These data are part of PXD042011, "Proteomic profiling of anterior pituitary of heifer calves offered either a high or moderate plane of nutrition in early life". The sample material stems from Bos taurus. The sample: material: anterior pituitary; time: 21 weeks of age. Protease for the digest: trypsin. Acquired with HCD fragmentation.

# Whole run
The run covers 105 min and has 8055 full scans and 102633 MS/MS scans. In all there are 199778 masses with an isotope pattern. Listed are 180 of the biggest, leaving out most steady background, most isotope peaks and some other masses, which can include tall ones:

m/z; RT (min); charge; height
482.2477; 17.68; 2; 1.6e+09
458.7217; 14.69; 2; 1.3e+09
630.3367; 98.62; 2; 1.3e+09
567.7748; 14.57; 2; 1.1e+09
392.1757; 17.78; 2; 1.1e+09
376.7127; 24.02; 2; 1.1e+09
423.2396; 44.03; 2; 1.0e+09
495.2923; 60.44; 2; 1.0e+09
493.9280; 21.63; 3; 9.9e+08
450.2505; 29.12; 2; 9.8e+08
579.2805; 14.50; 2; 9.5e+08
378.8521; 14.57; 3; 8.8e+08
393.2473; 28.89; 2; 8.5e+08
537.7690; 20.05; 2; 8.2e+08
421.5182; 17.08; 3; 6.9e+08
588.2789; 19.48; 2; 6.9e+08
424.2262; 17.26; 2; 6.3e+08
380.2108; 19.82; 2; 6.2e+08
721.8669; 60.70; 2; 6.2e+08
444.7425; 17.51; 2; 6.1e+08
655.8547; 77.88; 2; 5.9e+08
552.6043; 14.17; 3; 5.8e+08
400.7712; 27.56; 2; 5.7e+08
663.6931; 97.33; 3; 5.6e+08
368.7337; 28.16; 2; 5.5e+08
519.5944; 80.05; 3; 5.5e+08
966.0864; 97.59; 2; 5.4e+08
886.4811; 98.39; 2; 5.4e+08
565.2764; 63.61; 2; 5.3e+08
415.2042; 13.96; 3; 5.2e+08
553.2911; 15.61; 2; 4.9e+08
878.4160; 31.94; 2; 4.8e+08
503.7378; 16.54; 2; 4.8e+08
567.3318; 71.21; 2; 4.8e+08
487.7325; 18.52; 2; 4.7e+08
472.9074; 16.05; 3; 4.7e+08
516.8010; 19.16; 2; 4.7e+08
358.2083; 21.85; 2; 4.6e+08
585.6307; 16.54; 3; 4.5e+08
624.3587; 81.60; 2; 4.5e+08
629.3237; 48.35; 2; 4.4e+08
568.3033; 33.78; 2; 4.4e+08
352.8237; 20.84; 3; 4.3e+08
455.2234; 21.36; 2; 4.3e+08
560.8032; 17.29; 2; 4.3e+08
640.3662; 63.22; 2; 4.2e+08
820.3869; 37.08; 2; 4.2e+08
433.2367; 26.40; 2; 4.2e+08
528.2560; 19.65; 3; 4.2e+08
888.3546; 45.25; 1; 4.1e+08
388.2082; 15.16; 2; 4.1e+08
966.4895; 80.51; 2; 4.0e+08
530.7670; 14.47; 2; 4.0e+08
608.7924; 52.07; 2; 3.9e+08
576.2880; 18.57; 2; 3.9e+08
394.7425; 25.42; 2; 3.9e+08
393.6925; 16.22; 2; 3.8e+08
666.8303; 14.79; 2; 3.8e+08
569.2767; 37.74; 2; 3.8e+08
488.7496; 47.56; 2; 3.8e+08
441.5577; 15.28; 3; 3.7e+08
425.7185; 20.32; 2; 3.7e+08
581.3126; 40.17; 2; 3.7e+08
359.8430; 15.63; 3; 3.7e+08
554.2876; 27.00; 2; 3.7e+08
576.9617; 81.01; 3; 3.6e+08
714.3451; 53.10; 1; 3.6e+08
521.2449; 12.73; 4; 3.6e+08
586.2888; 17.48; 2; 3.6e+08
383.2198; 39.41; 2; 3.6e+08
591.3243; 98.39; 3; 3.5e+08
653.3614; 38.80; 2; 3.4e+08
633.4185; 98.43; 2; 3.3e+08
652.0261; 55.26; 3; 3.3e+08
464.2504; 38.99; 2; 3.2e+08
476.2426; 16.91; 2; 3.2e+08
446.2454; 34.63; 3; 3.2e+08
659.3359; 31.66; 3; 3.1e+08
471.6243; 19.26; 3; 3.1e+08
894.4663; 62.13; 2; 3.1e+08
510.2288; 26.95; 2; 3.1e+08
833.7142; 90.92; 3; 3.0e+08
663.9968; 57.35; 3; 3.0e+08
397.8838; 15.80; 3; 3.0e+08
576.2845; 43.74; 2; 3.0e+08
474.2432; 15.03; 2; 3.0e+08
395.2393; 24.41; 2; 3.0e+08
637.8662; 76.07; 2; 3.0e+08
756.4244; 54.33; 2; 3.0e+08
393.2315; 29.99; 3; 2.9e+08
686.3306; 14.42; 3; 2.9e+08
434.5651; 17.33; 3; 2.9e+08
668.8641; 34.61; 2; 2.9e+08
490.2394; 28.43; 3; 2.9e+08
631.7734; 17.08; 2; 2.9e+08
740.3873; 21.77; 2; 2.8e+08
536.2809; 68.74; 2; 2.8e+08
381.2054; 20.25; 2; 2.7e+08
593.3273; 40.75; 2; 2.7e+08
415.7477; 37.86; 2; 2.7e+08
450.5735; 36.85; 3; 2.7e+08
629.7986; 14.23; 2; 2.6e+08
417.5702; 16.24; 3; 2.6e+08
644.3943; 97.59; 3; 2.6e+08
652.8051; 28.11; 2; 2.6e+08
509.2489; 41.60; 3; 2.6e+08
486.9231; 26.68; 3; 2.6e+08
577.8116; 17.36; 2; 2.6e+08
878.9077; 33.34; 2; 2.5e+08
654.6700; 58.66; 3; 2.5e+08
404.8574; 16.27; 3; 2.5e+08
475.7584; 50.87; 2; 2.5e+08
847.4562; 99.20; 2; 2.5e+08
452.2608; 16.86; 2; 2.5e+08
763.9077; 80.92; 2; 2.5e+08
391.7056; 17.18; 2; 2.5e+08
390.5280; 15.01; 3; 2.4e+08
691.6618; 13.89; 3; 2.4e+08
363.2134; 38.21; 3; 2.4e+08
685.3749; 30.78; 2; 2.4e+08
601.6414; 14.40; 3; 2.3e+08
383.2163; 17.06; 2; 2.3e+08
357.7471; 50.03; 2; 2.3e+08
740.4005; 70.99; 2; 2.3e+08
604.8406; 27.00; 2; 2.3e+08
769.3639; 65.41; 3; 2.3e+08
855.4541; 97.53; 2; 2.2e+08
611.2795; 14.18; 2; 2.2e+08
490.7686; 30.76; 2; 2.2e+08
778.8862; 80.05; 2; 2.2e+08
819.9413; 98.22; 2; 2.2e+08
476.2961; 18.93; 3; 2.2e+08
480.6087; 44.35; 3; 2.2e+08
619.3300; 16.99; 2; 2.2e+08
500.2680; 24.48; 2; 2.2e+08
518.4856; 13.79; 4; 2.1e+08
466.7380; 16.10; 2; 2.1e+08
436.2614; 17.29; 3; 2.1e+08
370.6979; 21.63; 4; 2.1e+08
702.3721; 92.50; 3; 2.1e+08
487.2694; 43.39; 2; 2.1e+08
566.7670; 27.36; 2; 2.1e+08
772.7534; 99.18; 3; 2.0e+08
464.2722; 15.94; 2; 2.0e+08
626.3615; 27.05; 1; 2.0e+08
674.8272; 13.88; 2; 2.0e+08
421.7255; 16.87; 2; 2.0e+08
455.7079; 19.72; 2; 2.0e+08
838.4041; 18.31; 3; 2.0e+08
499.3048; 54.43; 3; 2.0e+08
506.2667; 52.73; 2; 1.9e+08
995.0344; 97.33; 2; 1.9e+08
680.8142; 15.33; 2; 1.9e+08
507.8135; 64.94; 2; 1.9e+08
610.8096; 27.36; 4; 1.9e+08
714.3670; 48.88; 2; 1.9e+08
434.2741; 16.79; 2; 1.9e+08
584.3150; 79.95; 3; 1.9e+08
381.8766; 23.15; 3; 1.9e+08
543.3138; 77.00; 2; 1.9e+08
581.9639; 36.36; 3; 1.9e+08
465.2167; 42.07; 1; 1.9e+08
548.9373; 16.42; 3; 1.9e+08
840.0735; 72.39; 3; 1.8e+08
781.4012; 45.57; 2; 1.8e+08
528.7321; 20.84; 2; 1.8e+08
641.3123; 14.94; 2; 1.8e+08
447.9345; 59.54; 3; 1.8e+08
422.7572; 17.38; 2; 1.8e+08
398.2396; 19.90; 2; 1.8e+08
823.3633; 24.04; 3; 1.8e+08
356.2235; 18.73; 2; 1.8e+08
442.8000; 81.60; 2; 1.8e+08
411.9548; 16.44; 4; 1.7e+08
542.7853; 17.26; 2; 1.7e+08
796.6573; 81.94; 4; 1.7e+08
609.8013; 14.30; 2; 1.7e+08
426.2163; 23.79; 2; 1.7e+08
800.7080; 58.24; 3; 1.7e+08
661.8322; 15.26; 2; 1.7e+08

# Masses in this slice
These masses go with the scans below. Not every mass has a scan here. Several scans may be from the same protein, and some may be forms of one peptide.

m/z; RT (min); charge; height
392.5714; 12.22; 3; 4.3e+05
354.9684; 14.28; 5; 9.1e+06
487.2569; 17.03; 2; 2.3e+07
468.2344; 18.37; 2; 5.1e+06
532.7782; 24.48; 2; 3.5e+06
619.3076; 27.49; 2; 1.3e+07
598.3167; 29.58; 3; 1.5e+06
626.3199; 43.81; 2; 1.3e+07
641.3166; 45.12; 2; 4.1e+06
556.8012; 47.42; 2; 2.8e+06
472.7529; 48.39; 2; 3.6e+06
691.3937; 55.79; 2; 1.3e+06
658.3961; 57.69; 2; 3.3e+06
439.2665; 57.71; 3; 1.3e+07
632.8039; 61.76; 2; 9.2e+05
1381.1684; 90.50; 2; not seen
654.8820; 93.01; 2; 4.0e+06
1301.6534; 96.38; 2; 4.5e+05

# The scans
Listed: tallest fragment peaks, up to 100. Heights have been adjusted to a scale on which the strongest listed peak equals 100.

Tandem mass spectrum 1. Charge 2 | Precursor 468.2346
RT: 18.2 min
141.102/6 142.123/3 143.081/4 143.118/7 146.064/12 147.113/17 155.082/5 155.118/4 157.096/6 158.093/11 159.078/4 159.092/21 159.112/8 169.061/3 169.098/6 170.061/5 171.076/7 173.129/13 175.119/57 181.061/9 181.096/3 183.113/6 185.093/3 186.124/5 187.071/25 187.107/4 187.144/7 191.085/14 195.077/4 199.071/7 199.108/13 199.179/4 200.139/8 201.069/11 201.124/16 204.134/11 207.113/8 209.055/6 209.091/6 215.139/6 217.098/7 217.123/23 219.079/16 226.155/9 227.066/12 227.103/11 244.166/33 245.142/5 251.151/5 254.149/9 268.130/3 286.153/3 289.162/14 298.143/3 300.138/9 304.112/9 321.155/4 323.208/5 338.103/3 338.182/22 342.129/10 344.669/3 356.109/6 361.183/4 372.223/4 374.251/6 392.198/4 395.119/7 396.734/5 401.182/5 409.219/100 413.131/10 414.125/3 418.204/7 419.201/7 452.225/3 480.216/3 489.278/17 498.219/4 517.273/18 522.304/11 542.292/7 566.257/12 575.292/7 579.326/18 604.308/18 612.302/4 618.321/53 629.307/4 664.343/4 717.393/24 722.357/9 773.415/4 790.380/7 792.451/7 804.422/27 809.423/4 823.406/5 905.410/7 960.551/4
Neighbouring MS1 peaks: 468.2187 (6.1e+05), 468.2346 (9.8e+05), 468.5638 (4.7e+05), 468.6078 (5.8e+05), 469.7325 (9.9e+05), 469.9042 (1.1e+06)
Ion assignments:
y1 +R: 175.119
y2 +N: 289.162
y3 +E: 418.204
y4 +V: 517.273
y5 +T: 618.321
y6 +V: 717.393
y7 +S: 804.422
b2 +MS: 219.079
b4 +VT: 419.201
y1-NH3: 158.093
b2-H2O: 201.069
b3-H2O: 300.138
b4-H2O: 401.182
a2: 191.085
Rank 1: MSVTVENR
Estimated confidence: 0.99
Not ruled out: none found
From: Laminin subunit alpha-5 (LAMA5, A0A3Q1MA79)

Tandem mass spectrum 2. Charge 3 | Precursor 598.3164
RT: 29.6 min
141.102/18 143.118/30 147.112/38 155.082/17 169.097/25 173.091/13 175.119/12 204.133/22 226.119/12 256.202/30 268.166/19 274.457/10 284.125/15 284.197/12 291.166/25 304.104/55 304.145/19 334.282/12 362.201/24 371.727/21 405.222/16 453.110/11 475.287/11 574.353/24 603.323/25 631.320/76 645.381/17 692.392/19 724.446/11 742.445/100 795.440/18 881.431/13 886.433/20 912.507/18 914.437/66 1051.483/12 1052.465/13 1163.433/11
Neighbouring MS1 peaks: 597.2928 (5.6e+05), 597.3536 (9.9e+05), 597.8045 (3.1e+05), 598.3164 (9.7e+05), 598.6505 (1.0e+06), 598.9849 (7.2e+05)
Ion assignments:
y1 +K: 147.112
y2 +G: 204.133
y3 +S: 291.166
y4 +A: 362.201
y5 +L: 475.287
y6 +V: 574.353
y7 +A: 645.381
y8 +P: 742.445
y8++: 371.727
b3 +RTF: 405.222
b5 +PE: 631.320
b8 +PGE: 914.437
b9 +H: 1051.483
y4-NH3++: 173.091
y8-H2O: 724.446
a5: 603.323
int(PA-CO): 141.102
int(PG): 155.082
int(PA): 169.097
int(PAV): 268.166
int(EPG): 284.125
int(AVL): 284.197
Rank 1: RTFPEPGEHPAVLASGK
Estimated confidence: 0.99
Not ruled out: none found
From: Uridine-cytidine kinase 1 (UCK1, Q0P5A4)

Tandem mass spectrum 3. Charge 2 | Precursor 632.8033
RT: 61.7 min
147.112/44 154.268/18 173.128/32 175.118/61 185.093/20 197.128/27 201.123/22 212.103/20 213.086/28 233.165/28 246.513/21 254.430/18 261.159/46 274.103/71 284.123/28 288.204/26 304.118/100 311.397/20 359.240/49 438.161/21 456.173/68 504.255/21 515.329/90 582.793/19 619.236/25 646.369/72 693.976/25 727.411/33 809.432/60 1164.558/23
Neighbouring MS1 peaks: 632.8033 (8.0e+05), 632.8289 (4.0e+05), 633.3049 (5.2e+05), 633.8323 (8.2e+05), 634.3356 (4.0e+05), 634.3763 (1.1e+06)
Ion assignments:
y1 +R: 175.118
y2 +L: 288.204
y3 +A: 359.240
y5 +GV: 515.329
y6 +M: 646.369
y7 +Y: 809.432
b3 +[Gln->pyro-Glu]-QAT: 284.123
b5 +GD: 456.173
b6 +Y: 619.236
b5-H2O: 438.161
int(TGD): 274.103
Rank 1: [Gln->pyro-Glu]-QATGDYMGVALR
Estimated confidence: 0.99
Not ruled out: none found
From: Laminin subunit alpha-5 (LAMA5, A0A3Q1MA79)

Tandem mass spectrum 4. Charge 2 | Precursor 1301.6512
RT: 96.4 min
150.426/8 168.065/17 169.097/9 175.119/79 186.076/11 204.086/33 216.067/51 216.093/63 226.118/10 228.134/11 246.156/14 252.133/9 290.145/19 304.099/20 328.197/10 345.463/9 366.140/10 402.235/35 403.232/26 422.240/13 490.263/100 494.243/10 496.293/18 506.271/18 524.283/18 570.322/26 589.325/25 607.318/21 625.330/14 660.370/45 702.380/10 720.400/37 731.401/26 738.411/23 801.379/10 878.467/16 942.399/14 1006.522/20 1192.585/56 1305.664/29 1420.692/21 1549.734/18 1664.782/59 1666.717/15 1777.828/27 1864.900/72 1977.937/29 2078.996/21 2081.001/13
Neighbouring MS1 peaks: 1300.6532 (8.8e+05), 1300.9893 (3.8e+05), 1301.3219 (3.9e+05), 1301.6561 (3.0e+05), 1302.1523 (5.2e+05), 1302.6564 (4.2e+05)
Ion assignments:
y1 +R: 175.119
y2 +D: 290.145
y3 +I: 403.232
y4 +S: 490.263
y5 +V: 589.325
y6 +A: 660.370
y7 +A: 731.401
y8 +F: 878.467
y9 +Q: 1006.522
y11 +GE: 1192.585
y12 +I: 1305.664
y13 +D: 1420.692
y14 +E: 1549.734
y15 +D: 1664.782
y16 +I: 1777.828
y17 +S: 1864.900
y18 +L: 1977.937
y19 +T: 2078.996
b3 +LGG: 228.134
b7: 524.283
b8 +T: 625.330
b9 +L: 738.411
b7-H2O: 506.271
b8-H2O: 607.318
b9-H2O: 720.400
int(PA): 169.097
int(AGP): 226.118
Rank 1: LGGAGPATLSIDEDIGEQFAAVSIDR
Estimated confidence: 0.99
Not ruled out: none found
From: Laminin subunit alpha-5 (LAMA5, A0A3Q1MA79)

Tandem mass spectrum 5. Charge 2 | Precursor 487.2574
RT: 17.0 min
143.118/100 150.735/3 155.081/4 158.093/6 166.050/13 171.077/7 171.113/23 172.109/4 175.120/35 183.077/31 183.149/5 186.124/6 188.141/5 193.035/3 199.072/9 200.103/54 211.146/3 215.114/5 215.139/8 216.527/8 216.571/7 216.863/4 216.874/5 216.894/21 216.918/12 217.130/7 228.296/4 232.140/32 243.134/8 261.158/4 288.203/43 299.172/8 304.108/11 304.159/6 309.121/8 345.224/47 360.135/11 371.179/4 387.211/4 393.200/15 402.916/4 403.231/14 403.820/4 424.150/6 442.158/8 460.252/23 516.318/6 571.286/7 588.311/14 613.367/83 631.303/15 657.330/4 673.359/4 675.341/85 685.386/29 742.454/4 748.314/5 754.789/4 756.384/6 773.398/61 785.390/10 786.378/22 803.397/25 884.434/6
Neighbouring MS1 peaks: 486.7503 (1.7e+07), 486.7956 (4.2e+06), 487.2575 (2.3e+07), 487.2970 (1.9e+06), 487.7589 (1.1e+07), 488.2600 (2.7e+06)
Ion assignments:
y1 +R: 175.120
y2 +G: 232.140
y3 +L: 345.224
y4 +D: 460.252
y5 +Q: 588.311
y6 +S: 675.341
y7 +Q: 803.397
b2 +GL: 171.113
b3 +Q: 299.172
y1-NH3: 158.093
y2-NH3: 215.114
y5-NH3: 571.286
y6-H2O: 657.330
y7-H2O: 785.390
y7-NH3: 786.378
y7-H2O++: 393.200
a2: 143.118
Rank 1: GLQSQDLGR
Estimated confidence: 0.99
Not ruled out: none found
From: Laminin subunit alpha-5 (LAMA5, A0A3Q1MA79)
Probable co-eluting peptide: AQC[Carbamidomethyl]PIVER (2+, m/z 486.75): b2 200.103, y2 304.159, b3 360.135, y3 403.231, y4 516.318, y5 613.367, y6 773.398

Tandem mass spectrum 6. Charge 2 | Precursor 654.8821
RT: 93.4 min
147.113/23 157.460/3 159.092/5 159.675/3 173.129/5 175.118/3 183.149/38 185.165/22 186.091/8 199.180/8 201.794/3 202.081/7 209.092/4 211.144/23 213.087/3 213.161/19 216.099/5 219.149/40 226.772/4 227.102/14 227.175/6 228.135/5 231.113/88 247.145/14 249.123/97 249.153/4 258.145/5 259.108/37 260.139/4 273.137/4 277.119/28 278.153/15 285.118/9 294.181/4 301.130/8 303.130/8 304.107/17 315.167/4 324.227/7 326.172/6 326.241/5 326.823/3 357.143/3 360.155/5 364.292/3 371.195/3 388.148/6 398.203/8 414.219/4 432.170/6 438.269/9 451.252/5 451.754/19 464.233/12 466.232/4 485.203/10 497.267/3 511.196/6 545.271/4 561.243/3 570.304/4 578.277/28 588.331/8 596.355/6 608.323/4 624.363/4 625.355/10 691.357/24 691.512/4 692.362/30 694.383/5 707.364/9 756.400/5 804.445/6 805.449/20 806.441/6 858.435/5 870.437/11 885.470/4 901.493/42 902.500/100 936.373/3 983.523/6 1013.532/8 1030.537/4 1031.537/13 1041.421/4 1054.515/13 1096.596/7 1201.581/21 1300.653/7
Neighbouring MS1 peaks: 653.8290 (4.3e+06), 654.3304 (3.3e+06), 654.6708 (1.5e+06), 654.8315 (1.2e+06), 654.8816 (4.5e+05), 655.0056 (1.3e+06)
Ion assignments:
y1 +K: 147.113
y7: 707.364
y8 +Y: 870.437
y9 +L: 983.523
y10 +L: 1096.596
b2 +LV: 213.161
b3 +L: 326.241
b10-H2O: 1031.537
a2: 185.165
Rank 1: LVLLYDFGAGLK
Estimated confidence: 0.90
Not ruled out: none found
From: Laminin subunit alpha-5 (LAMA5, A0A3Q1MA79)
Probable co-eluting peptide: EFEPLLNWMK (2+, m/z 653.83): b2 277.119, y2 278.153, y3 464.233, y4 578.277, y5 691.357, y6 804.445, y7 901.493, y8 1030.537

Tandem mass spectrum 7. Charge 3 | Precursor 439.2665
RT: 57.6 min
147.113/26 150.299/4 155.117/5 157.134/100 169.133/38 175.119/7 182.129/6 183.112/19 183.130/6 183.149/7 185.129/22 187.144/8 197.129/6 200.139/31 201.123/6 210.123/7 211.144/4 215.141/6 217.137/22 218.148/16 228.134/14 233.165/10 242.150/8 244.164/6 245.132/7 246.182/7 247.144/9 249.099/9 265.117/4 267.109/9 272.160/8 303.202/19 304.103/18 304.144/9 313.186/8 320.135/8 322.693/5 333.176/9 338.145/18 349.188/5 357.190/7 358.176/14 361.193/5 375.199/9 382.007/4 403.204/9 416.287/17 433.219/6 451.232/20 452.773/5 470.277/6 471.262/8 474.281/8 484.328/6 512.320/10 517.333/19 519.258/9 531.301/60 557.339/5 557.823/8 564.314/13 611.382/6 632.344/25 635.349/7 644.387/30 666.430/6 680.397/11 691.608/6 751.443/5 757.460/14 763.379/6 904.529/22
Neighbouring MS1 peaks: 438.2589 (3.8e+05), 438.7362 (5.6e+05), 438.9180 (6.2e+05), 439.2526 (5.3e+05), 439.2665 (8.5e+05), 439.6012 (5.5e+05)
Ion assignments:
y1 +K: 147.113
y4 +GNR: 474.281
y5 +G: 531.301
y6 +L: 644.387
y6++: 322.693
y7 +L: 757.460
y8 +F: 904.529
y8++: 452.773
b2 +AI: 185.129
b3 +Q: 313.186
y10-NH3++: 557.823
a2: 157.134
int(LGG): 228.134
Rank 1: AIQVFLLGGNRK
Estimated confidence: 0.99
Not ruled out: none found
From: Laminin subunit alpha-5 (LAMA5, A0A3Q1MA79)
Probable co-eluting peptide: EHALLAYTLGVK (3+, m/z 438.92): y2 246.182, b2 267.109, y3 303.202, b3 338.145, y4 416.287, b4 451.232, y5 517.333, b5 564.314, b6 635.349, y6 680.397

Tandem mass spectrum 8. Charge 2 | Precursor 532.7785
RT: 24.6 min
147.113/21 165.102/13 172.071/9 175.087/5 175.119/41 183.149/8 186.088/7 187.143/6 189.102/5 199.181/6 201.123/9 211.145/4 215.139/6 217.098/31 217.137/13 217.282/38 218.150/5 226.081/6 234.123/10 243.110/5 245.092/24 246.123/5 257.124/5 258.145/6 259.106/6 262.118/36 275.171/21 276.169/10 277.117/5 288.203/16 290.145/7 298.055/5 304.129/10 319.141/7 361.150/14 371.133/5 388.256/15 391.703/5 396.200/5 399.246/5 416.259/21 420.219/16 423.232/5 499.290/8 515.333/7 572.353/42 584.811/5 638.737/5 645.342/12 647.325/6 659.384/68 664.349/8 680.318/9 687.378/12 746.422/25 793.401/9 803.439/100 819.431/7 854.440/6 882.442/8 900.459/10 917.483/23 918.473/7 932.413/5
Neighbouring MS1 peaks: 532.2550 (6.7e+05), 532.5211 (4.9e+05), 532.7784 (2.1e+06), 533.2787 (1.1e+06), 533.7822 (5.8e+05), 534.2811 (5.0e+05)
Ion assignments:
y1 +R: 175.119
y2 +L: 288.203
y3 +Q: 416.259
y4 +V: 515.333
y5 +G: 572.353
y6 +S: 659.384
y7 +S: 746.422
y8 +G: 803.439
y9 +N: 917.483
b2 +FN: 262.118
b3 +G: 319.141
y9-NH3: 900.459
b2-NH3: 245.092
a2: 234.123
int(NG): 172.071
int(NGS): 259.106
Rank 1: FNGSSGVQLR
Estimated confidence: 0.99
Not ruled out: none found
From: Laminin subunit alpha-5 (LAMA5, A0A3Q1MA79)

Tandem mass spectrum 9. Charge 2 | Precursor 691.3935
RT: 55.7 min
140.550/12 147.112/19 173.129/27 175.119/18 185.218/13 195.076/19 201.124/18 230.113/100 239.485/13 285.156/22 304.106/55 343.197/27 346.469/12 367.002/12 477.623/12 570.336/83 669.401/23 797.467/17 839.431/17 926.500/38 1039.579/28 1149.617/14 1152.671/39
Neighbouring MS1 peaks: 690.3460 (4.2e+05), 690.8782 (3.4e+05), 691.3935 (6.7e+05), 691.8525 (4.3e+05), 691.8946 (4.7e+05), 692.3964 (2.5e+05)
Ion assignments:
y1 +R: 175.119
y5: 570.336
y6 +V: 669.401
y7 +Q: 797.467
y8 +E: 926.500
y9 +L: 1039.579
y10 +L: 1152.671
b2 +TQ: 230.113
b3 +L: 343.197
Rank 1: TQLLEQVPQGLR
Estimated confidence: 0.99
Not ruled out: none found
From: Laminin subunit alpha-5 (LAMA5, A0A3Q1MA79)

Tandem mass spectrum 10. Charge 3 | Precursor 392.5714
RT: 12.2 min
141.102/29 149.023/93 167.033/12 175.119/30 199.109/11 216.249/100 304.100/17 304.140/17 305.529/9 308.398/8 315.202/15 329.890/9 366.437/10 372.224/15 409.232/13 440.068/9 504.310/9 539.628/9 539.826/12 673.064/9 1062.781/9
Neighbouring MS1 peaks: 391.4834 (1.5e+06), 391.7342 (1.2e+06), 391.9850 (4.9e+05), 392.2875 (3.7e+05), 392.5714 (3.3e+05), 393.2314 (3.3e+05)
Ion assignments: no ion series assigned
Rank 1: no confident match

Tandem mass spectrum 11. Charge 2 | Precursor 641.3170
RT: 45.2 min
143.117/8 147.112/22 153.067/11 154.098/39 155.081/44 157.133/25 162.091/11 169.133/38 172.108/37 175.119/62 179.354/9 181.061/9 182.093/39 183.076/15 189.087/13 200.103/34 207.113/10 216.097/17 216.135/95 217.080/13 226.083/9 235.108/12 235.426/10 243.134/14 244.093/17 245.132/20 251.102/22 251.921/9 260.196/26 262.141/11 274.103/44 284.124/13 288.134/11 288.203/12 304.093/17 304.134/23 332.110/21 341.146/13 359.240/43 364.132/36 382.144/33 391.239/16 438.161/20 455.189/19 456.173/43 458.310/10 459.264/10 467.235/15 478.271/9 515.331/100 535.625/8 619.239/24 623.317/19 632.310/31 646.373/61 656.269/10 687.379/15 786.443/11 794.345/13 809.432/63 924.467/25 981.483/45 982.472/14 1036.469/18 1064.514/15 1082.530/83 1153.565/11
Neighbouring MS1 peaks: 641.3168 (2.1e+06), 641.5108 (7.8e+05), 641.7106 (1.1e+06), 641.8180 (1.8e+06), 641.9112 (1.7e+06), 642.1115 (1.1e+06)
Against scan 3, this peptide measures about 17.03 Da heavier. Recurring here: that scan's y1, y2, y3, y5, y6 and y7.
Ion assignments:
y1 +R: 175.119
y2 +L: 288.203
y3 +A: 359.240
y4 +V: 458.310
y5 +G: 515.331
y6 +M: 646.373
y7 +Y: 809.432
y8 +D: 924.467
y9 +G: 981.483
y10 +T: 1082.530
y11 +A: 1153.565
b2 +QA: 200.103
y10-H2O: 1064.514
b2-H2O: 182.093
b2-NH3: 183.076
b3-NH3: 284.124
b4-NH3: 341.146
b5-H2O: 455.189
b5-NH3: 456.173
b6-NH3: 619.239
a2: 172.108
precursor-H2O++: 632.310
int(TGD): 274.103
Rank 1: QATGDYMGVALR
Estimated confidence: 0.99
Not ruled out: none found
From: Laminin subunit alpha-5 (LAMA5, A0A3Q1MA79)

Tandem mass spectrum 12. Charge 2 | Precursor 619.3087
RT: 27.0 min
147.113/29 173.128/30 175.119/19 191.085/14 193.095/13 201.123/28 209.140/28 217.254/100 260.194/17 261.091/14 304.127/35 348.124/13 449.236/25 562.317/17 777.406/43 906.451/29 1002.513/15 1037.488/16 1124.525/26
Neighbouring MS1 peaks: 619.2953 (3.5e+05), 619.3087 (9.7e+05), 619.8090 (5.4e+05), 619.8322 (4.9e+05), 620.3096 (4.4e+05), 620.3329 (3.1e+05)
Ion assignments:
y1 +K: 147.113
y4 +SNT: 449.236
y5 +L: 562.317
y7 +SQ: 777.406
y8 +E: 906.451
y9 +M: 1037.488
y10 +S: 1124.525
b2 +IS: 201.123
a2: 173.128
int(ME): 261.091
int(SME): 348.124
Rank 1: ISMESQLSNTK
Estimated confidence: 0.99
Not ruled out: none found
From: Laminin subunit alpha-5 (LAMA5, A0A3Q1MA79)

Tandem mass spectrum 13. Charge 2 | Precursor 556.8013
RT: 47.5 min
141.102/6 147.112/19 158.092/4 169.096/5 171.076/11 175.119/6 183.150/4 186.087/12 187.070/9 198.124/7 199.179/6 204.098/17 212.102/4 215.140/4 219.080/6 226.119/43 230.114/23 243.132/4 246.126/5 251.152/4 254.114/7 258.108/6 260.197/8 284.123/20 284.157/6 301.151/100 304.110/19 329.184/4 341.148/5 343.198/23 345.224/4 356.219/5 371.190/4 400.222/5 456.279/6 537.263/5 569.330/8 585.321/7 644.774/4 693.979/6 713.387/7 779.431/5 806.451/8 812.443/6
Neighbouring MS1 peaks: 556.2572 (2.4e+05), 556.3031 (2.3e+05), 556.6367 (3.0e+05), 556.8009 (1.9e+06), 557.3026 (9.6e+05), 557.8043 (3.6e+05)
Against scan 9, this peptide measures about 269.18 Da lighter. Recurring here: that scan's b2 and b3. Moved by the same mass: scan 9's y5 to 301.151 (y3 here), y6 to 400.222 (y4 here).
Ion assignments:
y2 +QG: 204.098
y3 +P: 301.151
y4 +V: 400.222
b2 +TQ: 230.114
b3 +L: 343.198
b4 +L: 456.279
b5 +E: 585.321
b6 +Q: 713.387
b7 +V: 812.443
y2-H2O: 186.087
y2-NH3: 187.070
y3-NH3: 284.123
b2-H2O: 212.102
int(PQ-CO): 198.124
int(LE-CO): 215.140
int(PQ): 226.119
int(LE): 243.132
int(EQ): 258.108
int(LLE): 356.219
int(LEQ): 371.190
Rank 1: TQLLEQVPQG
Estimated confidence: 0.99
Not ruled out: none found
From: Laminin subunit alpha-5 (LAMA5, A0A3Q1MA79)

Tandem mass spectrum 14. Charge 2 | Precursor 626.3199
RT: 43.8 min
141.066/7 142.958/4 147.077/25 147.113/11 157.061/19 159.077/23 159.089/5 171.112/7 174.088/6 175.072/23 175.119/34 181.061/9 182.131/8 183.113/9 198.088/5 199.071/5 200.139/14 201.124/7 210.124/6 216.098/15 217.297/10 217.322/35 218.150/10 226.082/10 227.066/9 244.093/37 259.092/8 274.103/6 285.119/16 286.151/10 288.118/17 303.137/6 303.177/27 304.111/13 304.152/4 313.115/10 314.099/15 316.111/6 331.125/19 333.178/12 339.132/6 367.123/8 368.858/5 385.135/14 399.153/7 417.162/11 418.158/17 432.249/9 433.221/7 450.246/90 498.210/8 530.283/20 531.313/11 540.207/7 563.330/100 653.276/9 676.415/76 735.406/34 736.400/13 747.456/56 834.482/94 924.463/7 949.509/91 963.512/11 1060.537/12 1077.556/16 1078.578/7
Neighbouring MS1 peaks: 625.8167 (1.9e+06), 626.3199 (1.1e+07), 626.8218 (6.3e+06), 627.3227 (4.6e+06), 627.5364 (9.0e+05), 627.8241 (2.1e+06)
Ion assignments:
y1 +R: 175.119
y2 +Q: 303.177
y3 +F: 450.246
y4 +L: 563.330
y5 +L: 676.415
y6 +A: 747.456
y7 +S: 834.482
y8 +D: 949.509
y9 +Q: 1077.556
b2 +SS: 175.072
b4 +QD: 418.158
y2-NH3: 286.151
y3-NH3: 433.221
y9-NH3: 1060.537
y9-H2O++: 530.283
b2-H2O: 157.061
b3-H2O: 285.119
a2: 147.077
int(SA-H2O): 141.066
int(SA): 159.077
int(SQ-H2O): 198.088
int(SQ): 216.098
int(QD): 244.093
int(DSA): 274.103
int(SQD-H2O): 313.115
int(SQD): 331.125
Rank 1: SSQDSALLFQR
Estimated confidence: 0.99
Not ruled out: none found
From: Laminin subunit alpha-5 (LAMA5, A0A3Q1MA79)

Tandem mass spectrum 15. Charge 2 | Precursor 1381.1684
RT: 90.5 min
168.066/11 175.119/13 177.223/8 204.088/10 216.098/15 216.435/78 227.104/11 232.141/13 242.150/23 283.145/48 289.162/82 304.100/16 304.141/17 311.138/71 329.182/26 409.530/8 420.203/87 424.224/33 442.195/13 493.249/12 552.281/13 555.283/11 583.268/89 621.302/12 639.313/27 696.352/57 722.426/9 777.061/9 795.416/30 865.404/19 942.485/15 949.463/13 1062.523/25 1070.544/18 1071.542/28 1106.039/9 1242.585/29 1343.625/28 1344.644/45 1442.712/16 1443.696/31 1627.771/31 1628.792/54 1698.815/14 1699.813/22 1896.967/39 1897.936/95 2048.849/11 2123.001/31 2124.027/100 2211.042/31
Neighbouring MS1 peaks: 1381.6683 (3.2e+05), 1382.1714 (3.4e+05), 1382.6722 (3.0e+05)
Ion assignments:
y1 +R: 175.119
y2 +G: 232.141
y3 +G: 289.162
y4 +M: 420.203
y5 +Y: 583.268
y6 +L: 696.352
y7 +V: 795.416
y8 +F: 942.485
y9 +Q: 1070.544
y11 +GD: 1242.585
y12 +T: 1343.625
y13 +V: 1442.712
y15 +GQ: 1627.771
y16 +A: 1698.815
y20: 2123.001
b2 +FY: 311.138
b3 +L: 424.224
b4 +Q: 552.281
b5 +S: 639.313
b7 +PE: 865.404
b5-H2O: 621.302
a2: 283.145
int(QS): 216.098
int(PE): 227.104
int(LQ): 242.150
int(LQS): 329.182
int(QSPE): 442.195
y16 isotope: 1699.813
Rank 1: FYLQSPEPTAGQVTGDQFVLYMGGR
Estimated confidence: 0.99
Not ruled out: none found
From: Laminin subunit alpha-5 (LAMA5, A0A3Q1MA79)

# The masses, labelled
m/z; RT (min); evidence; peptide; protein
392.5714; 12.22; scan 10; not assigned; -
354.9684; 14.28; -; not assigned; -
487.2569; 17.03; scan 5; GLQSQDLGR; LAMA5
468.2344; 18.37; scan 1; MSVTVENR; LAMA5
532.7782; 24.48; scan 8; FNGSSGVQLR; LAMA5
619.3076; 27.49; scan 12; ISMESQLSNTK; LAMA5
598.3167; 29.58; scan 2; RTFPEPGEHPAVLASGK; UCK1
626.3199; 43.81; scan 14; SSQDSALLFQR; LAMA5
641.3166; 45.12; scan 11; QATGDYMGVALR; LAMA5
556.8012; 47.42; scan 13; TQLLEQVPQG; LAMA5
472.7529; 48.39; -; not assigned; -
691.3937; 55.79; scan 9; TQLLEQVPQGLR; LAMA5
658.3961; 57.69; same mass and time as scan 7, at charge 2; AIQVFLLGGNRK; LAMA5
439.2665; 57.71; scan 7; AIQVFLLGGNRK; LAMA5
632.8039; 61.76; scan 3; [Gln->pyro-Glu]-QATGDYMGVALR; LAMA5
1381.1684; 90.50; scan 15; FYLQSPEPTAGQVTGDQFVLYMGGR; LAMA5
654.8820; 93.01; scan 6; LVLLYDFGAGLK; LAMA5
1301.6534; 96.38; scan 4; LGGAGPATLSIDEDIGEQFAAVSIDR; LAMA5

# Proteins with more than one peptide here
- Scans 1, 3, 4, 5, 6, 7, 8, 9, 11, 12, 13, 14 and 15: 12 peptides of Laminin subunit alpha-5 (LAMA5, A0A3Q1MA79). These scans cover residues 2657-2665, 2730-2739, 2755-2791, 2801-2826, 2833-2840, 2945-2955, 2989-3000, 3018-3029, 3148-3158 and 3289-3300 of its 3686 residues.